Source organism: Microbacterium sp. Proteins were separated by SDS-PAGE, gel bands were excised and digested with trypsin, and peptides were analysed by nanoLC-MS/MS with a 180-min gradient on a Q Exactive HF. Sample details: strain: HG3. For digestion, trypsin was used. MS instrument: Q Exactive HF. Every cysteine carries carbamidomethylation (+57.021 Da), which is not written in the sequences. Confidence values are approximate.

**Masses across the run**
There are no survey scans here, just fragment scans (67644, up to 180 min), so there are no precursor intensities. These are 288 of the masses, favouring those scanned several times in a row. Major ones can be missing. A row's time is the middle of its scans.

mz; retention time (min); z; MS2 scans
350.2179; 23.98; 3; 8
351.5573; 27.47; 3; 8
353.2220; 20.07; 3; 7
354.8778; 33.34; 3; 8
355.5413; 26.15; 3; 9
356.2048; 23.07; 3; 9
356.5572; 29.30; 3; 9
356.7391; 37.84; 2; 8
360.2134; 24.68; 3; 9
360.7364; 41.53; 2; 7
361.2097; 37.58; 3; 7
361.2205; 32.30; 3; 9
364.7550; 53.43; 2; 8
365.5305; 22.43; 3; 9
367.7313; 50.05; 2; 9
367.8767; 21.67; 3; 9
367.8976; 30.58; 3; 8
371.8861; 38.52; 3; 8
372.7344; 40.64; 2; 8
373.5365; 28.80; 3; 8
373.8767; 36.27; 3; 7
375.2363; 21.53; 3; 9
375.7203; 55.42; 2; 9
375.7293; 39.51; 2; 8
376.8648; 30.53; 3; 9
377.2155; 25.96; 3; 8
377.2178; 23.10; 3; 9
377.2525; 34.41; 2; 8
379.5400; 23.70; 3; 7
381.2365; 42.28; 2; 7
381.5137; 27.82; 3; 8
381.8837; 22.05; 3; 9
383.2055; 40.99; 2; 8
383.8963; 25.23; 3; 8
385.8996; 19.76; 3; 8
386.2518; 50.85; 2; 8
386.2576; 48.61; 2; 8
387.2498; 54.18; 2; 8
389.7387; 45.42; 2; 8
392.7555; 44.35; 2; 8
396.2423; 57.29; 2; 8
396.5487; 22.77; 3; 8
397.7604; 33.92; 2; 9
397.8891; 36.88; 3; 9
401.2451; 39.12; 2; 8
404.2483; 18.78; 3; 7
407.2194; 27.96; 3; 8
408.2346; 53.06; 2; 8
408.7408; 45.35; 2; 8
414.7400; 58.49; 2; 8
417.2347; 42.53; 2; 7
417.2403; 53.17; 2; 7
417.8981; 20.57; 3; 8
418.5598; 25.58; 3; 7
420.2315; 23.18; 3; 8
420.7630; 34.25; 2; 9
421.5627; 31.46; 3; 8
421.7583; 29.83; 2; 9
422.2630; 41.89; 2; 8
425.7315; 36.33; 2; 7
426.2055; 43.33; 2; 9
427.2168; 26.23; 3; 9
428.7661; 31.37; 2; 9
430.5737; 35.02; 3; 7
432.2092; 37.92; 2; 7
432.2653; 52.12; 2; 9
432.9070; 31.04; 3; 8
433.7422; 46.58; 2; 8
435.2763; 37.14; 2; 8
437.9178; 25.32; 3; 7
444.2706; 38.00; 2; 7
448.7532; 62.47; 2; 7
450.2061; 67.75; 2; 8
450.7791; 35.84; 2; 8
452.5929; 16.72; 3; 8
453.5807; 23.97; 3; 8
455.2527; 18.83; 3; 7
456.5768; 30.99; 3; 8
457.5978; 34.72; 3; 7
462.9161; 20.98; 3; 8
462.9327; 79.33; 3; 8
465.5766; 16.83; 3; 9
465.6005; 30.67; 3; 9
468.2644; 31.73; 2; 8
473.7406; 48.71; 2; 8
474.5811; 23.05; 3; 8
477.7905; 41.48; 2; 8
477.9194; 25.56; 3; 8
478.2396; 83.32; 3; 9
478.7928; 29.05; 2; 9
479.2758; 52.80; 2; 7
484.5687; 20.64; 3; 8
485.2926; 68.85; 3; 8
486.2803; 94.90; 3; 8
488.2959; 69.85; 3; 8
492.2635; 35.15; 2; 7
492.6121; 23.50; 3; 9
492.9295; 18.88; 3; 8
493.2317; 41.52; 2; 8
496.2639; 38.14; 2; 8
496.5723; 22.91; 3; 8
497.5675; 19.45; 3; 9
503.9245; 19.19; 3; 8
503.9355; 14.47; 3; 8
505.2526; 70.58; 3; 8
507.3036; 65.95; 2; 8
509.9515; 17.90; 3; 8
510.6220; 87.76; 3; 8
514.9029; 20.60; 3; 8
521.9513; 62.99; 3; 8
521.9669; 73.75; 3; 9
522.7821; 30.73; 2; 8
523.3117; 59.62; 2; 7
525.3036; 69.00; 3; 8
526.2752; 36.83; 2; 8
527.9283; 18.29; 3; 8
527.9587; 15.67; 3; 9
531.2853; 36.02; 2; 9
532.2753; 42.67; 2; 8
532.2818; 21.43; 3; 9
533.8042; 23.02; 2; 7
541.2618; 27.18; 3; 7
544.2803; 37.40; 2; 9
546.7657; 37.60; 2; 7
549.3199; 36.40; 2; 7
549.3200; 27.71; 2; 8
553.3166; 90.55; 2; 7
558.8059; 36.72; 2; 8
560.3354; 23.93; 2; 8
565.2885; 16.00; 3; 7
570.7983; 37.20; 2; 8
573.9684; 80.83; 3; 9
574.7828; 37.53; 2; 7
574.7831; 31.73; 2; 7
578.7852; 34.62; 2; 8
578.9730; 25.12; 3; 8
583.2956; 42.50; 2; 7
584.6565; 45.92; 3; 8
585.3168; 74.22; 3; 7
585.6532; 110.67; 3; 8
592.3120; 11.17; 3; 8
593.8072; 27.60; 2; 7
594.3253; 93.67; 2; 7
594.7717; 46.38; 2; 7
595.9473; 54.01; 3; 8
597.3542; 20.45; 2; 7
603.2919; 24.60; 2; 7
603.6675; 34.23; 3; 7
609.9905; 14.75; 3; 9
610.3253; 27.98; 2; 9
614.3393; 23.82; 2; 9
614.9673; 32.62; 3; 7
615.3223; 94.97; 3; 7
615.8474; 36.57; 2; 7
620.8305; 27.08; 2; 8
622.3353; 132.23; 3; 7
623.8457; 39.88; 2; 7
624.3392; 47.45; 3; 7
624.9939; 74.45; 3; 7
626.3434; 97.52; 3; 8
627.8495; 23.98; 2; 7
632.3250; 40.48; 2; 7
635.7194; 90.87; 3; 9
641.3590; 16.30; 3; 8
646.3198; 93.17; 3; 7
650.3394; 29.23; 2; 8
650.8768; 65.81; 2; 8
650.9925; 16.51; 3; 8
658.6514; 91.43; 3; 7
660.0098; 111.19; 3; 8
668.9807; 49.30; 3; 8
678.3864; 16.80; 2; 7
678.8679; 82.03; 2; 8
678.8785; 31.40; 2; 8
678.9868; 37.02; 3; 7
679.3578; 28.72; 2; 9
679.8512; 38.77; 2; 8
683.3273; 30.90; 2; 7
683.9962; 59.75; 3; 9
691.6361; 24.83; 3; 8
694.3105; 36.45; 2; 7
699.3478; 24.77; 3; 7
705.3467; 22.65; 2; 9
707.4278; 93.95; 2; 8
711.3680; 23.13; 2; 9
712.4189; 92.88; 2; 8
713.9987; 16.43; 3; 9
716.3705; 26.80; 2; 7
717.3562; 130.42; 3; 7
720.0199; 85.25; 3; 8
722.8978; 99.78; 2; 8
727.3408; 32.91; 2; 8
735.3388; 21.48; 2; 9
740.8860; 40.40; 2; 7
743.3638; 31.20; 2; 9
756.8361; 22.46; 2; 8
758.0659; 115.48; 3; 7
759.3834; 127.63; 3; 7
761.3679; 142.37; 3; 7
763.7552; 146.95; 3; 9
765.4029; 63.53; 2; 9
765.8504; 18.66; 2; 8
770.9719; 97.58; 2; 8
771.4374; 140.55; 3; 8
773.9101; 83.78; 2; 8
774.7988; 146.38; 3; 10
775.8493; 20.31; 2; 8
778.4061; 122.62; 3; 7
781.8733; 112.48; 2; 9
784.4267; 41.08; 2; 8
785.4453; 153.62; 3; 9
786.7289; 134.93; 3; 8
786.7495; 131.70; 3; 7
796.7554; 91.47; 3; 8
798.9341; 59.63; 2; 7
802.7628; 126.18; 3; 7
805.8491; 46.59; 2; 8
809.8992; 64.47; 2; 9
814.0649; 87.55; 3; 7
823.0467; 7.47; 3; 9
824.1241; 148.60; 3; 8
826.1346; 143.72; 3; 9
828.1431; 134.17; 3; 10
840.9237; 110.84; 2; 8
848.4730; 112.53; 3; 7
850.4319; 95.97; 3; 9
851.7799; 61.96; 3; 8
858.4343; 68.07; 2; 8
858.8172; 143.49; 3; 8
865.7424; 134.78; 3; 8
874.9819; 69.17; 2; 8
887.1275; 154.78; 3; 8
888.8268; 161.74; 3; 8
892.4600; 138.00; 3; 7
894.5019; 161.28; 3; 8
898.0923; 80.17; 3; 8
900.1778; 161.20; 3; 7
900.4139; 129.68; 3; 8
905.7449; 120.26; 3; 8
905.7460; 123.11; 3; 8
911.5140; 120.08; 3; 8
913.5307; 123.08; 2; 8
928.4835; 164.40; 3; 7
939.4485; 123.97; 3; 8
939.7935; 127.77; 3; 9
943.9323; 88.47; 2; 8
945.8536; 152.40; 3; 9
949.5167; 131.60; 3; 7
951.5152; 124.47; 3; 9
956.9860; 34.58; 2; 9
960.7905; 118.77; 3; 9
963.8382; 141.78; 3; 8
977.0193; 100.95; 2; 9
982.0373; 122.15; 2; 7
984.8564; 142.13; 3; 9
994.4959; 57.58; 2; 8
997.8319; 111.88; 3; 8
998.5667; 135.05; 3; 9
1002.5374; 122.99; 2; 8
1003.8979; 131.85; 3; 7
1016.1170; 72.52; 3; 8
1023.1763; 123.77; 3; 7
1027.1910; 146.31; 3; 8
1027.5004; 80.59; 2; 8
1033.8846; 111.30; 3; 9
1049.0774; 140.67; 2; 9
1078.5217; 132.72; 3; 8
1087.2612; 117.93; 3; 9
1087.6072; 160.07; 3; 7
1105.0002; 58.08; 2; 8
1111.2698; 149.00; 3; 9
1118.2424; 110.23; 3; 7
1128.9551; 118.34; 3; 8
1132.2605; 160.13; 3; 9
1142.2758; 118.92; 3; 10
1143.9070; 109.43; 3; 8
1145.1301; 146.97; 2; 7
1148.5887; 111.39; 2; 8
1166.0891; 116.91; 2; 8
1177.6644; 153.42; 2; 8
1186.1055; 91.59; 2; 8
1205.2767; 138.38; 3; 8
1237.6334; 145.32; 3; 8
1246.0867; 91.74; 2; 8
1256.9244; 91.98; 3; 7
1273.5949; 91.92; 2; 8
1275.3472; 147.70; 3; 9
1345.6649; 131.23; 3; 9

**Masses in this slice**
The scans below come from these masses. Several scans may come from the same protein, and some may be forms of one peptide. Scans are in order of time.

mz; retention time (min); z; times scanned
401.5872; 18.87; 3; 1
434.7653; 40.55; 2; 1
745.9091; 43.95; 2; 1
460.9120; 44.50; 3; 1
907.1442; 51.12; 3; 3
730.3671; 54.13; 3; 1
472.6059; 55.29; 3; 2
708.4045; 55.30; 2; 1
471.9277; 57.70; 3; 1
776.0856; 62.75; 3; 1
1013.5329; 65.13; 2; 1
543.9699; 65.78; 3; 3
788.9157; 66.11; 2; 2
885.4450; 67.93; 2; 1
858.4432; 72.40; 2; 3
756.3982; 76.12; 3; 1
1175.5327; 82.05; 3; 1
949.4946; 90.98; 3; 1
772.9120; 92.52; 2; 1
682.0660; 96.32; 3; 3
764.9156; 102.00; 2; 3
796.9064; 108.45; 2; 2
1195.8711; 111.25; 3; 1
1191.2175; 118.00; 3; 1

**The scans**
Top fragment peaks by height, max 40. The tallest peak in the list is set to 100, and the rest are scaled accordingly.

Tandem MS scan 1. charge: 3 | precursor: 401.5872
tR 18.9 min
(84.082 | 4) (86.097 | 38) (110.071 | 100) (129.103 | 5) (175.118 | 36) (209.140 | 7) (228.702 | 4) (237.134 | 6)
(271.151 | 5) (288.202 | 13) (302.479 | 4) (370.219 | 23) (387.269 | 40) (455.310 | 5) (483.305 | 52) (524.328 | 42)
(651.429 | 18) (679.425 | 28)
What it could be:
1. NRVIPVHVLR: high
2. NRVLPVHVLR: very low
Assigned peaks, taking the likeliest candidate: 86.097 imm. L/I, 110.071 imm. H, 175.118 y1, 209.140 int VH-CO, 237.134 int VH, 271.151 b2, 288.202 y2, 370.219 b3, 387.269 y3, 455.310 a4, 483.305 b4, 524.328 y4, 651.429 a6, 679.425 b6

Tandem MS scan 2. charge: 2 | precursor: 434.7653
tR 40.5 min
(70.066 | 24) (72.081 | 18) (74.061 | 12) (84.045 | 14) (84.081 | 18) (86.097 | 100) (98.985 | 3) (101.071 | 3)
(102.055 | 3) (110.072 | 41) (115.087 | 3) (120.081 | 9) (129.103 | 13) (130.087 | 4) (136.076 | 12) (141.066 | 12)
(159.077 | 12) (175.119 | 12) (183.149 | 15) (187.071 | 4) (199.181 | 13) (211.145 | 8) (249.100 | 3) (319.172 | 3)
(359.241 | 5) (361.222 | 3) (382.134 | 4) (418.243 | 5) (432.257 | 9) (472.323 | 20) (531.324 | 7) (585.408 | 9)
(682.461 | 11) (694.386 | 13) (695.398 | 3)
What it could be:
1. GEPLLIAR: very high
Assigned peaks: 70.066 imm. P, 84.045 imm. E-H2O, 86.097 imm. L/I, 102.055 imm. E, 159.077 a2, 175.119 y1, 183.149 int PL-CO, 187.071 b2, 211.145 int PL, 359.241 y3, 472.323 y4, 585.408 y5, 682.461 y6
Looks chimeric with: LLDEHYLVGSR (3+, m/z 434.57): 319.172 y3, 418.243 y4, 531.324 y5, 694.386 y6

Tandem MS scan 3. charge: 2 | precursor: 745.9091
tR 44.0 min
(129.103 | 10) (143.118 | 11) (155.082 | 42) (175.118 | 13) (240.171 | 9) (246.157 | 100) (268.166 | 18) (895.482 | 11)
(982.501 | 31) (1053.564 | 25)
What it could be:
1. GLPGIASGQHLVDAR: high
Assigned peaks: 143.118 a2, 155.082 int PG, 175.118 y1, 240.171 a3, 246.157 y2, 268.166 b3, 895.482 y8, 982.501 y9, 1053.564 y10

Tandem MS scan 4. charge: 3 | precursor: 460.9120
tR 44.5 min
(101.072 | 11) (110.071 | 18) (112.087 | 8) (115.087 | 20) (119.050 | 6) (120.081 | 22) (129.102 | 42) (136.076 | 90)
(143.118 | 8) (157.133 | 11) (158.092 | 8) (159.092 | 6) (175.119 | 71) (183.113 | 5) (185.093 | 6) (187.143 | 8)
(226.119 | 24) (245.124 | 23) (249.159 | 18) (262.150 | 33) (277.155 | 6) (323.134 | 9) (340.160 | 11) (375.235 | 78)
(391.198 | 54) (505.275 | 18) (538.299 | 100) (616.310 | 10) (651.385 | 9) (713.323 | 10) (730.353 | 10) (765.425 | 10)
What it could be:
1. KFDPQNLYISR: very high
Assigned peaks: 101.072 imm. Q, 112.087 imm. R-NH3, 120.081 imm. F, 136.076 imm. Y, 158.092 y1-NH3, 175.119 y1, 226.119 int PQ, 245.124 y2-NH3, 249.159 int LY-CO, 262.150 y2, 277.155 int LY, 340.160 int PQN, 375.235 y3, 391.198 b3, 538.299 y4, 616.310 b5, 651.385 y5, 713.323 b6-NH3, 730.353 b6, 765.425 y6

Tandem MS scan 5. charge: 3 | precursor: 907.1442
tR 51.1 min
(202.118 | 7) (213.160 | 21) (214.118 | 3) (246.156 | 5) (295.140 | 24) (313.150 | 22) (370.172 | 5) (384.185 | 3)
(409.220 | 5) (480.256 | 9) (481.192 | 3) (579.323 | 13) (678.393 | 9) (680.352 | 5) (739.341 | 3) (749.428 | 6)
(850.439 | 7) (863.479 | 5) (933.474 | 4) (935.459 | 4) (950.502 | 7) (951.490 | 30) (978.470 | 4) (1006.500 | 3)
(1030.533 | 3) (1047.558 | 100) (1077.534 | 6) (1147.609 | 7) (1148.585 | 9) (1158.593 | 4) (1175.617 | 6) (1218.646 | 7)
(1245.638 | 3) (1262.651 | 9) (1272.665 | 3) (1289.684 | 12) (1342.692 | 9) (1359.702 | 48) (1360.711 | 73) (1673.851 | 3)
What it could be:
1. VIVNTDAHTPVAAAPSQPSNAVVAYAR: very high
Assigned peaks: 213.160 b2, 214.118 int VN, 246.156 y2, 295.140 int PSQ-H2O, 313.150 int PSQ, 370.172 int PSNA, 384.185 int APSQ, 409.220 y3, 480.256 y4, 579.323 y5, 678.393 y6, 680.352 y13(2+), 749.428 y7, 850.439 b8, 863.479 y8, 933.474 b9-H2O, 950.502 y9, 951.490 b9, 1030.533 b10-H2O, 1047.558 y10, 1147.609 b11, 1158.593 y11-NH3, 1175.617 y11, 1218.646 b12, 1262.651 y12, 1272.665 b13-NH3, 1289.684 b13, 1359.702 y13, 1360.711 b14

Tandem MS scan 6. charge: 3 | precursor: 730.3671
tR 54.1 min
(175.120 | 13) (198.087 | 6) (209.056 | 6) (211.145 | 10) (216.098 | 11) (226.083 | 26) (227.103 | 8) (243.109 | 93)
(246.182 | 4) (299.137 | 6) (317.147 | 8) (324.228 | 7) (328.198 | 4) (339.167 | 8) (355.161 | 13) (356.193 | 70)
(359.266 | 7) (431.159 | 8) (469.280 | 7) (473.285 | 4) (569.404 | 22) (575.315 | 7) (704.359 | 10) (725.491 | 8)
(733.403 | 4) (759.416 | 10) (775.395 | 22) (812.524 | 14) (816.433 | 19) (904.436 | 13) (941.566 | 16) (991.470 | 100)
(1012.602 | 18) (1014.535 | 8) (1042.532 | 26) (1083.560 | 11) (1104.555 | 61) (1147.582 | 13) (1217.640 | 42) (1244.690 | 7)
What it could be:
1. AVDRGFLGPEPSTEM(+15.99)IAQVR: high
Assigned peaks: 175.120 y1, 473.285 y4, 733.403 y6, 759.416 b7, 816.433 b8, 1014.535 a10, 1042.532 b10, 1147.582 y10
Looks chimeric with: NQLISEAETEVAR (2+, m/z 730.37): 243.109 b2, 356.193 b3, 469.280 b4, 575.315 y5, 704.359 y6, 775.395 y7, 904.436 y8, 991.470 y9, 1104.555 y10, 1217.640 y11

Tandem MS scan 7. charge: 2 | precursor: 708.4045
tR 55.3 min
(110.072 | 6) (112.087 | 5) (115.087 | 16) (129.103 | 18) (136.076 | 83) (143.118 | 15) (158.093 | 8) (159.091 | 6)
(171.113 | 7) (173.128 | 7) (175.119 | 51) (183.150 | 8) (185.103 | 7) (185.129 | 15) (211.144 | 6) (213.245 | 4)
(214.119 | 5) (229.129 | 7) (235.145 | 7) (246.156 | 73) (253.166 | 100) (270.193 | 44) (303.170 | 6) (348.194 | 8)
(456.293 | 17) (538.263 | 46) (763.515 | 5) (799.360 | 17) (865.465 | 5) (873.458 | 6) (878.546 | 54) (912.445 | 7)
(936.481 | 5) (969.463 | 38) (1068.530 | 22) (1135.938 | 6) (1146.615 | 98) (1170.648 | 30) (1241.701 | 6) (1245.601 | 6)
What it could be:
1. IRPLALVDYEAR: very high
Assigned peaks: 112.087 imm. R-NH3, 136.076 imm. Y, 158.093 y1-NH3, 175.119 y1, 183.150 int PL-CO, 185.129 int LA, 211.144 int PL, 229.129 y2-NH3, 246.156 y2, 253.166 b2-NH3, 270.193 b2, 538.263 y4, 763.515 b7, 878.546 b8, 936.481 y8, 1146.615 y10, 1170.648 b10, 1241.701 b11

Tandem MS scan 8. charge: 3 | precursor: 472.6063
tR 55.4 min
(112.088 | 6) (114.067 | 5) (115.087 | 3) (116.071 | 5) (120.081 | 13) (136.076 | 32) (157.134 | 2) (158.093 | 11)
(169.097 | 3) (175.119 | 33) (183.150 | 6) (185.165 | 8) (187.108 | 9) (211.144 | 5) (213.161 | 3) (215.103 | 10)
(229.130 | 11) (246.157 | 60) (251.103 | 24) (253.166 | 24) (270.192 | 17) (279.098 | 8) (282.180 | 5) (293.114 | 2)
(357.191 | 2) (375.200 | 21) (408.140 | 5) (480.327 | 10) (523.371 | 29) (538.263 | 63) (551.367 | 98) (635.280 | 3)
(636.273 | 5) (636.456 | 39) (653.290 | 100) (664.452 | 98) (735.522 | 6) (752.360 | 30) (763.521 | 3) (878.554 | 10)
The same neutral mass as scan 7, at another charge and at about the same time. Shared peaks include scan 7's b2, b7, b8, y1, y2 and y4.
What it could be:
1. IRPLALVDYEAR: very high
Assigned peaks: 112.088 imm. R-NH3, 136.076 imm. Y, 158.093 y1-NH3, 175.119 y1, 183.150 int PL-CO, 185.165 int LV-CO, 187.108 int VD-CO, 211.144 int PL, 213.161 int LV, 215.103 int VD, 229.130 y2-NH3, 246.157 y2, 251.103 int DY-CO, 253.166 b2-NH3, 270.192 b2, 279.098 int DY, 282.180 int PLA, 293.114 int YE, 357.191 y3-H2O, 375.200 y3, 408.140 int DYE, 480.327 b4, 523.371 a5, 538.263 y4, 551.367 b5, 635.280 y5-H2O, 636.456 a6, 653.290 y5, 664.452 b6, 735.522 a7, 752.360 y6, 763.521 b7, 878.554 b8

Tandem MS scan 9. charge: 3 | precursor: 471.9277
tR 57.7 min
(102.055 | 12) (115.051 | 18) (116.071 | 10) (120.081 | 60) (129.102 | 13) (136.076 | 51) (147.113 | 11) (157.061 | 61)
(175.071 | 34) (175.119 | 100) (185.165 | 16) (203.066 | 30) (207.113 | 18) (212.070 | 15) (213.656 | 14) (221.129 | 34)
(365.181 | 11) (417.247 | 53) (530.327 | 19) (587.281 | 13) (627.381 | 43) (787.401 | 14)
What it could be:
1. SDIDRLSPLLER: very high
Assigned peaks: 102.055 imm. E, 175.071 a2, 175.119 y1, 203.066 b2, 417.247 y3, 530.327 y4, 587.281 b5, 627.381 y5, 787.401 b7

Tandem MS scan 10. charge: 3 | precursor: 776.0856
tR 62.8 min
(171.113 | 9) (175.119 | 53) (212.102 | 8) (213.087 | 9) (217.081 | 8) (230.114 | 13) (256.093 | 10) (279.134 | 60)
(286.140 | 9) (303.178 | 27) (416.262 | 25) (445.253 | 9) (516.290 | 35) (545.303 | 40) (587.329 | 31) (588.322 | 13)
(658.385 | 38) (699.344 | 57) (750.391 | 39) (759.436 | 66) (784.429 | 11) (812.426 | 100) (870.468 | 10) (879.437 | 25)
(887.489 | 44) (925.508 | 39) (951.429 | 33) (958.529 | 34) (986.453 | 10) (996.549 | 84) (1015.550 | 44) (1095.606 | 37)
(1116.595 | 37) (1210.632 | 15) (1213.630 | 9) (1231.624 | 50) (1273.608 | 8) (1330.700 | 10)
What it could be:
1. RPTDTQILAVDTGAQTIELQR: very high
Assigned peaks: 171.113 int AV, 175.119 y1, 212.102 int TQ-H2O, 217.081 int TD, 230.114 int TQ, 286.140 b5(2+), 303.178 y2, 416.262 y3, 545.303 y4, 658.385 y5, 699.344 b6, 759.436 y6, 784.429 a7, 812.426 b7, 870.468 y7-NH3, 887.489 y7, 925.508 b8, 958.529 y8, 996.549 b9, 1015.550 y9, 1095.606 b10, 1116.595 y10, 1210.632 b11, 1213.630 y11-H2O, 1231.624 y11, 1330.700 y12
Looks chimeric with: EGFDAQREAWEQEYAAAQAR (3+, m/z 776.02): 445.253 y4, 516.290 y5, 587.329 y6, 750.391 y7

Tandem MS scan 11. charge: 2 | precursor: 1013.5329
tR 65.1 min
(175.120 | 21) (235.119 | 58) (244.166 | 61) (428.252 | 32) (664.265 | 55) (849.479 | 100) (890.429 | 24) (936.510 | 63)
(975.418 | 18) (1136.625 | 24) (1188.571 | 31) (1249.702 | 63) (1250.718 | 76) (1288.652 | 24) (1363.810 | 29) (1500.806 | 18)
What it could be:
1. DAENPHILSLSPPLNPSPK: high
Assigned peaks: 235.119 int PH, 244.166 y2, 428.252 y4, 664.265 b6, 849.479 y8, 890.429 b8, 936.510 y9, 1136.625 y11, 1249.702 y12

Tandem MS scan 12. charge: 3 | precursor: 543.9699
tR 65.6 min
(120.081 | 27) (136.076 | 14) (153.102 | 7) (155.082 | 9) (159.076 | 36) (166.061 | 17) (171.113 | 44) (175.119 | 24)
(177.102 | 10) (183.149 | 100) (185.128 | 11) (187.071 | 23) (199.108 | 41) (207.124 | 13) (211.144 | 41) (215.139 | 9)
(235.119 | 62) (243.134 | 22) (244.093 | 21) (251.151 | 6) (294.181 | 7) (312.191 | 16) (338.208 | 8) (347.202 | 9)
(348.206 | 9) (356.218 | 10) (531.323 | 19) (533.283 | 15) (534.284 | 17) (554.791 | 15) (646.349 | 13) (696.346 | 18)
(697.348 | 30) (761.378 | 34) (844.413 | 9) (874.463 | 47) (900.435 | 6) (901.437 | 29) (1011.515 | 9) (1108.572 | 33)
What it could be:
1. TPLPIPHLDDTAAIR: very high
Assigned peaks: 171.113 a2, 175.119 y1, 199.108 b2, 294.181 b3-H2O, 312.191 b3, 531.323 y5, 554.791 y10(2+), 646.349 y6, 761.378 y7, 874.463 y8, 1011.515 y9, 1108.572 y10
Looks chimeric with: DAGFYWATR (2+, m/z 543.75): 187.071 b2, 244.093 b3, 347.202 y3, 533.283 y4, 696.346 y5, 900.435 y7

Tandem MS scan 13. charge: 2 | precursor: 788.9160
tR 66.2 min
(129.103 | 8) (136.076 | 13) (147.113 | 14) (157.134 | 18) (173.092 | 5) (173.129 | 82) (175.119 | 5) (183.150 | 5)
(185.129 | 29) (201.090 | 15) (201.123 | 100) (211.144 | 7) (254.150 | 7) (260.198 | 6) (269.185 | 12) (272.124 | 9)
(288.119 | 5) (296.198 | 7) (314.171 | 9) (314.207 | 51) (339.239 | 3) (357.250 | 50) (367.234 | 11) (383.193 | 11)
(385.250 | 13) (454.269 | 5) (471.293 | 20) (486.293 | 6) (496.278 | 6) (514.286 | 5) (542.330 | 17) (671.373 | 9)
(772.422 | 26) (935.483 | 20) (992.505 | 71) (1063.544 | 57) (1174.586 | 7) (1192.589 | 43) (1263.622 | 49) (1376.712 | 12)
What it could be:
1. SLLAEAGYTEANPLK: very high
Assigned peaks: 129.103 y1-H2O, 136.076 imm. Y, 147.113 y1, 157.134 int LA-CO, 173.129 a2, 183.150 int PL-CO, 185.129 int LA, 201.123 b2, 211.144 int PL, 260.198 y2, 272.124 int AEA, 296.198 b3-H2O, 314.171 int LAE, 314.207 b3, 339.239 y3-H2O, 357.250 y3, 367.234 b4-H2O, 454.269 y4-NH3, 471.293 y4, 486.293 a5, 496.278 b5-H2O, 514.286 b5, 542.330 y5, 671.373 y6, 772.422 y7, 935.483 y8, 992.505 y9, 1063.544 y10, 1174.586 y11-H2O, 1192.589 y11, 1263.622 y12, 1376.712 y13

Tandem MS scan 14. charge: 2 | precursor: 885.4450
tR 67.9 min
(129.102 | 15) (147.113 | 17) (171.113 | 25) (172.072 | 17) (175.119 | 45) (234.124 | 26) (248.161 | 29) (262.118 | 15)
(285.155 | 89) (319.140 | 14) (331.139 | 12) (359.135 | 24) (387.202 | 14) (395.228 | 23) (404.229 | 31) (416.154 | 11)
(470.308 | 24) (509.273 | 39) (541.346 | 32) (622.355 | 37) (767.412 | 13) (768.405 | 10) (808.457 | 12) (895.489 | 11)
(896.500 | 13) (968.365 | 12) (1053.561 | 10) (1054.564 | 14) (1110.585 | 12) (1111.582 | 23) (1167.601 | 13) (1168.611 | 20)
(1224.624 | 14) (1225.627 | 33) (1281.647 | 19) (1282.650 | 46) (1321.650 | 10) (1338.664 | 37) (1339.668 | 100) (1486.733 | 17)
What it could be:
1. IGNFGGGGGGTSSVLNFTK: very high
Assigned peaks: 129.102 y1-H2O, 147.113 y1, 171.113 b2, 172.072 int GN, 234.124 int NF-CO, 248.161 y2, 262.118 int NF, 285.155 b3, 319.140 int GNF, 395.228 y3, 509.273 y4, 622.355 y5, 808.457 y7, 895.489 y8, 1053.561 y10, 1110.585 y11, 1167.601 y12, 1224.624 y13, 1281.647 y14, 1321.650 y15-NH3, 1338.664 y15

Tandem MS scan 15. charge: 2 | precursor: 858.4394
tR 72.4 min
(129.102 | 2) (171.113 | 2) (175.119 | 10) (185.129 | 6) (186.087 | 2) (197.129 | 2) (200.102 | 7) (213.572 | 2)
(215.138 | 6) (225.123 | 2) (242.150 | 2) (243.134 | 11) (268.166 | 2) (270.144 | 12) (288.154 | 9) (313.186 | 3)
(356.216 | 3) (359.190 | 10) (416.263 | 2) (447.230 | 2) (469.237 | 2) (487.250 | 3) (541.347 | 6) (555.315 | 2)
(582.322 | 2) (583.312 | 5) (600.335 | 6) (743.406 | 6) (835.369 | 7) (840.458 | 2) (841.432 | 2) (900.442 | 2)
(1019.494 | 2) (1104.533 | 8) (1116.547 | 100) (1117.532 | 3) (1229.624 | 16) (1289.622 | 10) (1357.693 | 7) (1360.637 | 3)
What it could be:
1. SSLAQLPALMQESGQR: very high
Assigned peaks: 175.119 y1, 185.129 int LA, 186.087 int GQ, 200.102 int AQ, 242.150 int QL, 270.144 b3-H2O, 288.154 b3, 313.186 int LAQ, 359.190 b4, 447.230 y4, 469.237 b5-H2O, 487.250 b5, 582.322 b6-H2O, 583.312 b6-NH3, 600.335 b6, 835.369 y7, 1019.494 y9, 1116.547 y10, 1229.624 y11, 1357.693 y12

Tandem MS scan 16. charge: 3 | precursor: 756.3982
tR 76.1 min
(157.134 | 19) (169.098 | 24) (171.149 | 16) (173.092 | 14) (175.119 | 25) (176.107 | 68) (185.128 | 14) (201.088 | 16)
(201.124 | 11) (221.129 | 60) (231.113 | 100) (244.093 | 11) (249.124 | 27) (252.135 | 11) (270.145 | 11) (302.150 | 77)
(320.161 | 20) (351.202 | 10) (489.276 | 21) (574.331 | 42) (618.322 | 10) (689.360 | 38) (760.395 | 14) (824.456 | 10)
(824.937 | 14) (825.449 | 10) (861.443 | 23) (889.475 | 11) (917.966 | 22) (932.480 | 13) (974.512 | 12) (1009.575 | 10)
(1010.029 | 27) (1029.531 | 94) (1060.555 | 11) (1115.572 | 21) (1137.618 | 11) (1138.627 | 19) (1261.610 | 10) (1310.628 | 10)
What it could be:
1. FTALADTIRYPESIDLQGTR: high
Assigned peaks: 157.134 int AL-CO, 173.092 int TA, 175.119 y1, 185.128 int AL, 201.124 int SI, 221.129 a2, 231.113 b2-H2O, 249.124 b2, 302.150 b3-H2O, 320.161 b3, 574.331 y5, 689.360 y6, 824.937 y14(2+), 889.475 y8, 917.966 y16(2+), 974.512 y17(2+), 1010.029 y18(2+), 1060.555 y19(2+), 1115.572 y10, 1261.610 y11-NH3
Looks chimeric with: EGPLGKELLAEVPATAAEGSGLR (3+, m/z 755.74): 489.276 y5, 618.322 y6, 760.395 y8, 824.456 b8, 861.443 y9, 932.480 y10, 1029.531 y11, 1137.618 b11

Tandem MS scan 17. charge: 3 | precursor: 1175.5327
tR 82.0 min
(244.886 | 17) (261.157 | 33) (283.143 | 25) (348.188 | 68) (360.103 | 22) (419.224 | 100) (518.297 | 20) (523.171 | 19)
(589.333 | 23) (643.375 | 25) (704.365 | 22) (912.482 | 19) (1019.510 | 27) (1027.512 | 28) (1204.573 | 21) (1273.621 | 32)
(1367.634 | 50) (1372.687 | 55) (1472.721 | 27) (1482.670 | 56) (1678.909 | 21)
What it could be: unidentified

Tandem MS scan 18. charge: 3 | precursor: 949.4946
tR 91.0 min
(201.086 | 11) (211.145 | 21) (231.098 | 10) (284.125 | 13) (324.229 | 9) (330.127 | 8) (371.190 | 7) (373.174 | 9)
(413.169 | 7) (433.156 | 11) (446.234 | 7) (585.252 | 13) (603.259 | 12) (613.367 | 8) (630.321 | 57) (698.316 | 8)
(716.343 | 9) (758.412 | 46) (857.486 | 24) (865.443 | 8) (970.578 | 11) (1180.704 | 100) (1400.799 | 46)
What it could be: no peptide assigned
Some peaks fit a peptide that may have been co-isolated: GLSDTEIAEEAETVGYPLLVKPSAGGGGK (3+, m/z 949.16): 373.174 b4, 446.234 y6, 603.259 b6, 630.321 y8, 716.343 b7, 758.412 y9, 857.486 y10, 1180.704 y13, 1400.799 y15

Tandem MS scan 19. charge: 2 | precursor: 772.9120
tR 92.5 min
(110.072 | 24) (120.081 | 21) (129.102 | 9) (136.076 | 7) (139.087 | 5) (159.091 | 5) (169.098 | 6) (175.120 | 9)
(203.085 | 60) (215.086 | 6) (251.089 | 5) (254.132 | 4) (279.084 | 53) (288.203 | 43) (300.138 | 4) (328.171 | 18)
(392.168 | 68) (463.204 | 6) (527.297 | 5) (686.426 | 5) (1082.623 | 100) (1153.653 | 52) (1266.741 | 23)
What it could be:
1. M(+15.99)MIAPAVELGLDLR: high
Assigned peaks: 169.098 int AP, 175.120 y1, 215.086 b2-CH4SO, 251.089 a2, 279.084 b2, 288.203 y2, 328.171 b3-CH4SO, 392.168 b3, 463.204 b4, 686.426 y6, 1082.623 y10, 1153.653 y11, 1266.741 y12

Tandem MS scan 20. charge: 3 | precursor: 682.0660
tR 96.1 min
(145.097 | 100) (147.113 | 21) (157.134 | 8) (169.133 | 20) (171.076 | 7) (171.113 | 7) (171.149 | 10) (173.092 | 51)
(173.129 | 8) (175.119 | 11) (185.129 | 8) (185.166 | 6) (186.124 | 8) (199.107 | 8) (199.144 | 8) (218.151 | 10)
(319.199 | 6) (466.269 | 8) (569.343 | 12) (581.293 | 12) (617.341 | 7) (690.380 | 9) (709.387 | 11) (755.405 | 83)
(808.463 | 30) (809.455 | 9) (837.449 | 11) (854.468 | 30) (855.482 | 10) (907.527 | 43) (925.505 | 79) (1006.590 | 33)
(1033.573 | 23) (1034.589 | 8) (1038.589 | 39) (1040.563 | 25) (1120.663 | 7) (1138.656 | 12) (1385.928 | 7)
What it could be:
1. RALLDADVALVVVKDFTAK: very high
Assigned peaks: 145.097 int TA-CO, 147.113 y1, 157.134 int AL-CO, 171.113 int VA, 171.149 int VV-CO, 173.092 int TA, 185.129 int AL, 199.144 int VV, 218.151 y2, 319.199 y3, 466.269 y4, 569.343 b5, 581.293 y5, 709.387 y6, 755.405 b7, 808.463 y7, 837.449 b8-NH3, 854.468 b8, 907.527 y8, 925.505 b9, 1006.590 y9, 1038.589 b10

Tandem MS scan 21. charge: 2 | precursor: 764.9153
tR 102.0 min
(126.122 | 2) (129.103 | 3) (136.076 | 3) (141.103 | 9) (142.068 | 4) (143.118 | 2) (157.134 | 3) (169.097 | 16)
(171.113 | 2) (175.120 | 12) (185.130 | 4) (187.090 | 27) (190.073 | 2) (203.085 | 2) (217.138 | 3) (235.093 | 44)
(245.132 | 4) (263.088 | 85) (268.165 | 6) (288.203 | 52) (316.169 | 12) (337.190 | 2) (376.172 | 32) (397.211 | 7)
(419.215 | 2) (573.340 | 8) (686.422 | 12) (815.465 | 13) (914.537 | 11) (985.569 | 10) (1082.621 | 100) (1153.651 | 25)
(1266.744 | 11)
Compared with scan 19, the neutral mass is about 15.99 Da lighter. The peaks in common include scan 19's y1, y2, y6, y10, y11 and y12. Shifted by that mass: scan 19's b2 to 263.088, b3 to 376.172.
What it could be:
1. MMIAPAVELGLDLR: high
Assigned peaks: 141.103 int AP-CO, 143.118 int AV-CO, 157.134 int IA-CO, 169.097 int AP, 171.113 int AV, 175.120 y1, 185.130 int IA, 217.138 int MI-CO, 235.093 a2, 245.132 int MI, 263.088 b2, 268.165 int PAV, 288.203 y2, 316.169 int MIA, 376.172 b3, 397.211 int PAVE, 573.340 y5, 686.422 y6, 815.465 y7, 914.537 y8, 985.569 y9, 1082.621 y10, 1153.651 y11, 1266.744 y12

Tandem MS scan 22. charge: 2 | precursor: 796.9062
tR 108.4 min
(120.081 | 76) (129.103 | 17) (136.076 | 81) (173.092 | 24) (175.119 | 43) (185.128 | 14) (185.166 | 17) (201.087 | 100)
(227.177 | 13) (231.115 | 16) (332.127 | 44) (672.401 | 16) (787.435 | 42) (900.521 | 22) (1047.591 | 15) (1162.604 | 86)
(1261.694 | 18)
What it could be:
1. AEMVDFIDAELLAR: very high
Assigned peaks: 120.081 imm. F, 173.092 a2, 175.119 y1, 185.128 int LA, 201.087 b2, 227.177 int LL, 231.115 int MV, 332.127 b3, 672.401 y6, 787.435 y7, 900.521 y8, 1047.591 y9, 1162.604 y10, 1261.694 y11

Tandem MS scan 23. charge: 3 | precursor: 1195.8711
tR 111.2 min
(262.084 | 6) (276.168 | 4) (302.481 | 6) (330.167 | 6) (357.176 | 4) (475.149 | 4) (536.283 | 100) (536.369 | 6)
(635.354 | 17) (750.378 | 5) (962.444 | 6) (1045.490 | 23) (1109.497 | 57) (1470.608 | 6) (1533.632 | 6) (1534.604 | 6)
What it could be:
1. TLDFEQEVLSVGDFQGTSVM(+15.99)NYPDM(+15.99)DVPYTR: high
Assigned peaks: 262.084 int M(+15.99)N, 276.168 y2, 330.167 b3, 357.176 int QEV, 475.149 int PDM(+15.99)D, 536.283 y4, 635.354 y5, 750.378 y6, 962.444 b8, 1045.490 y9-CH4SO, 1109.497 y9, 1533.632 y12

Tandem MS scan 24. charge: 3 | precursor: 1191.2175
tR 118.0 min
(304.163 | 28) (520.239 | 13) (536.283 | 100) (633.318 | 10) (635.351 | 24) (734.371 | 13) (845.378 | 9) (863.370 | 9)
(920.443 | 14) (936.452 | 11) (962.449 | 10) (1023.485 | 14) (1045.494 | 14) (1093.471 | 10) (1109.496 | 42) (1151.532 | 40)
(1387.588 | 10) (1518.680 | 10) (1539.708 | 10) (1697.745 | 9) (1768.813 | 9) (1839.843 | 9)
What it could be:
1. TLDFEQEVLSVGDFQGTSVMNYPDM(+15.99)DVPYTR isolated at M+2: very low
2. TLDFEQEVLSVGDFQGTSVMN(+0.98)YPDM(+15.99)DVPYTR isolated at M+1: very low
Assigned peaks, taking the likeliest candidate: 536.283 y4, 635.351 y5, 962.449 b8, 1045.494 y9-CH4SO, 1109.496 y9

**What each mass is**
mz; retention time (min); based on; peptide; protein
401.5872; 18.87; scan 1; NRVIPVHVLR; dppB
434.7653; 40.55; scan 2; GEPLLIAR; -
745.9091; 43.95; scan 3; GLPGIASGQHLVDAR; -
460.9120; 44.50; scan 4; KFDPQNLYISR; -
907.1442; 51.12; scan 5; VIVNTDAHTPVAAAPSQPSNAVVAYAR; -
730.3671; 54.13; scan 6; AVDRGFLGPEPSTEM(+15.99)IAQVR; -
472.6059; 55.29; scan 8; IRPLALVDYEAR; -
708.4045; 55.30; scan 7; IRPLALVDYEAR; -
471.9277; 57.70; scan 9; SDIDRLSPLLER; -
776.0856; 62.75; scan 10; RPTDTQILAVDTGAQTIELQR; -
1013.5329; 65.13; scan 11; DAENPHILSLSPPLNPSPK; -
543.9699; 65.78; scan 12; TPLPIPHLDDTAAIR; -
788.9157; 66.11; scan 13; SLLAEAGYTEANPLK; -
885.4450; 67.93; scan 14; IGNFGGGGGGTSSVLNFTK; -
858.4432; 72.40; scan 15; SSLAQLPALMQESGQR; -
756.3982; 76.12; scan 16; FTALADTIRYPESIDLQGTR; -
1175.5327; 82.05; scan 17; unknown; -
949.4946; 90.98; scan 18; unknown; -
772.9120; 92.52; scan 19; M(+15.99)MIAPAVELGLDLR; a variant or close relative of purK
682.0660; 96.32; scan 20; RALLDADVALVVVKDFTAK; -
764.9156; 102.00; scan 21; MMIAPAVELGLDLR; a variant or close relative of purK
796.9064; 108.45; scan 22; AEMVDFIDAELLAR; -
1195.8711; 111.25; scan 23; TLDFEQEVLSVGDFQGTSVM(+15.99)NYPDM(+15.99)DVPYTR; -
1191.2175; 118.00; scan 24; TLDFEQEVLSVGDFQGTSVMNYPDM(+15.99)DVPYTR isolated at M+2 (only a guess); -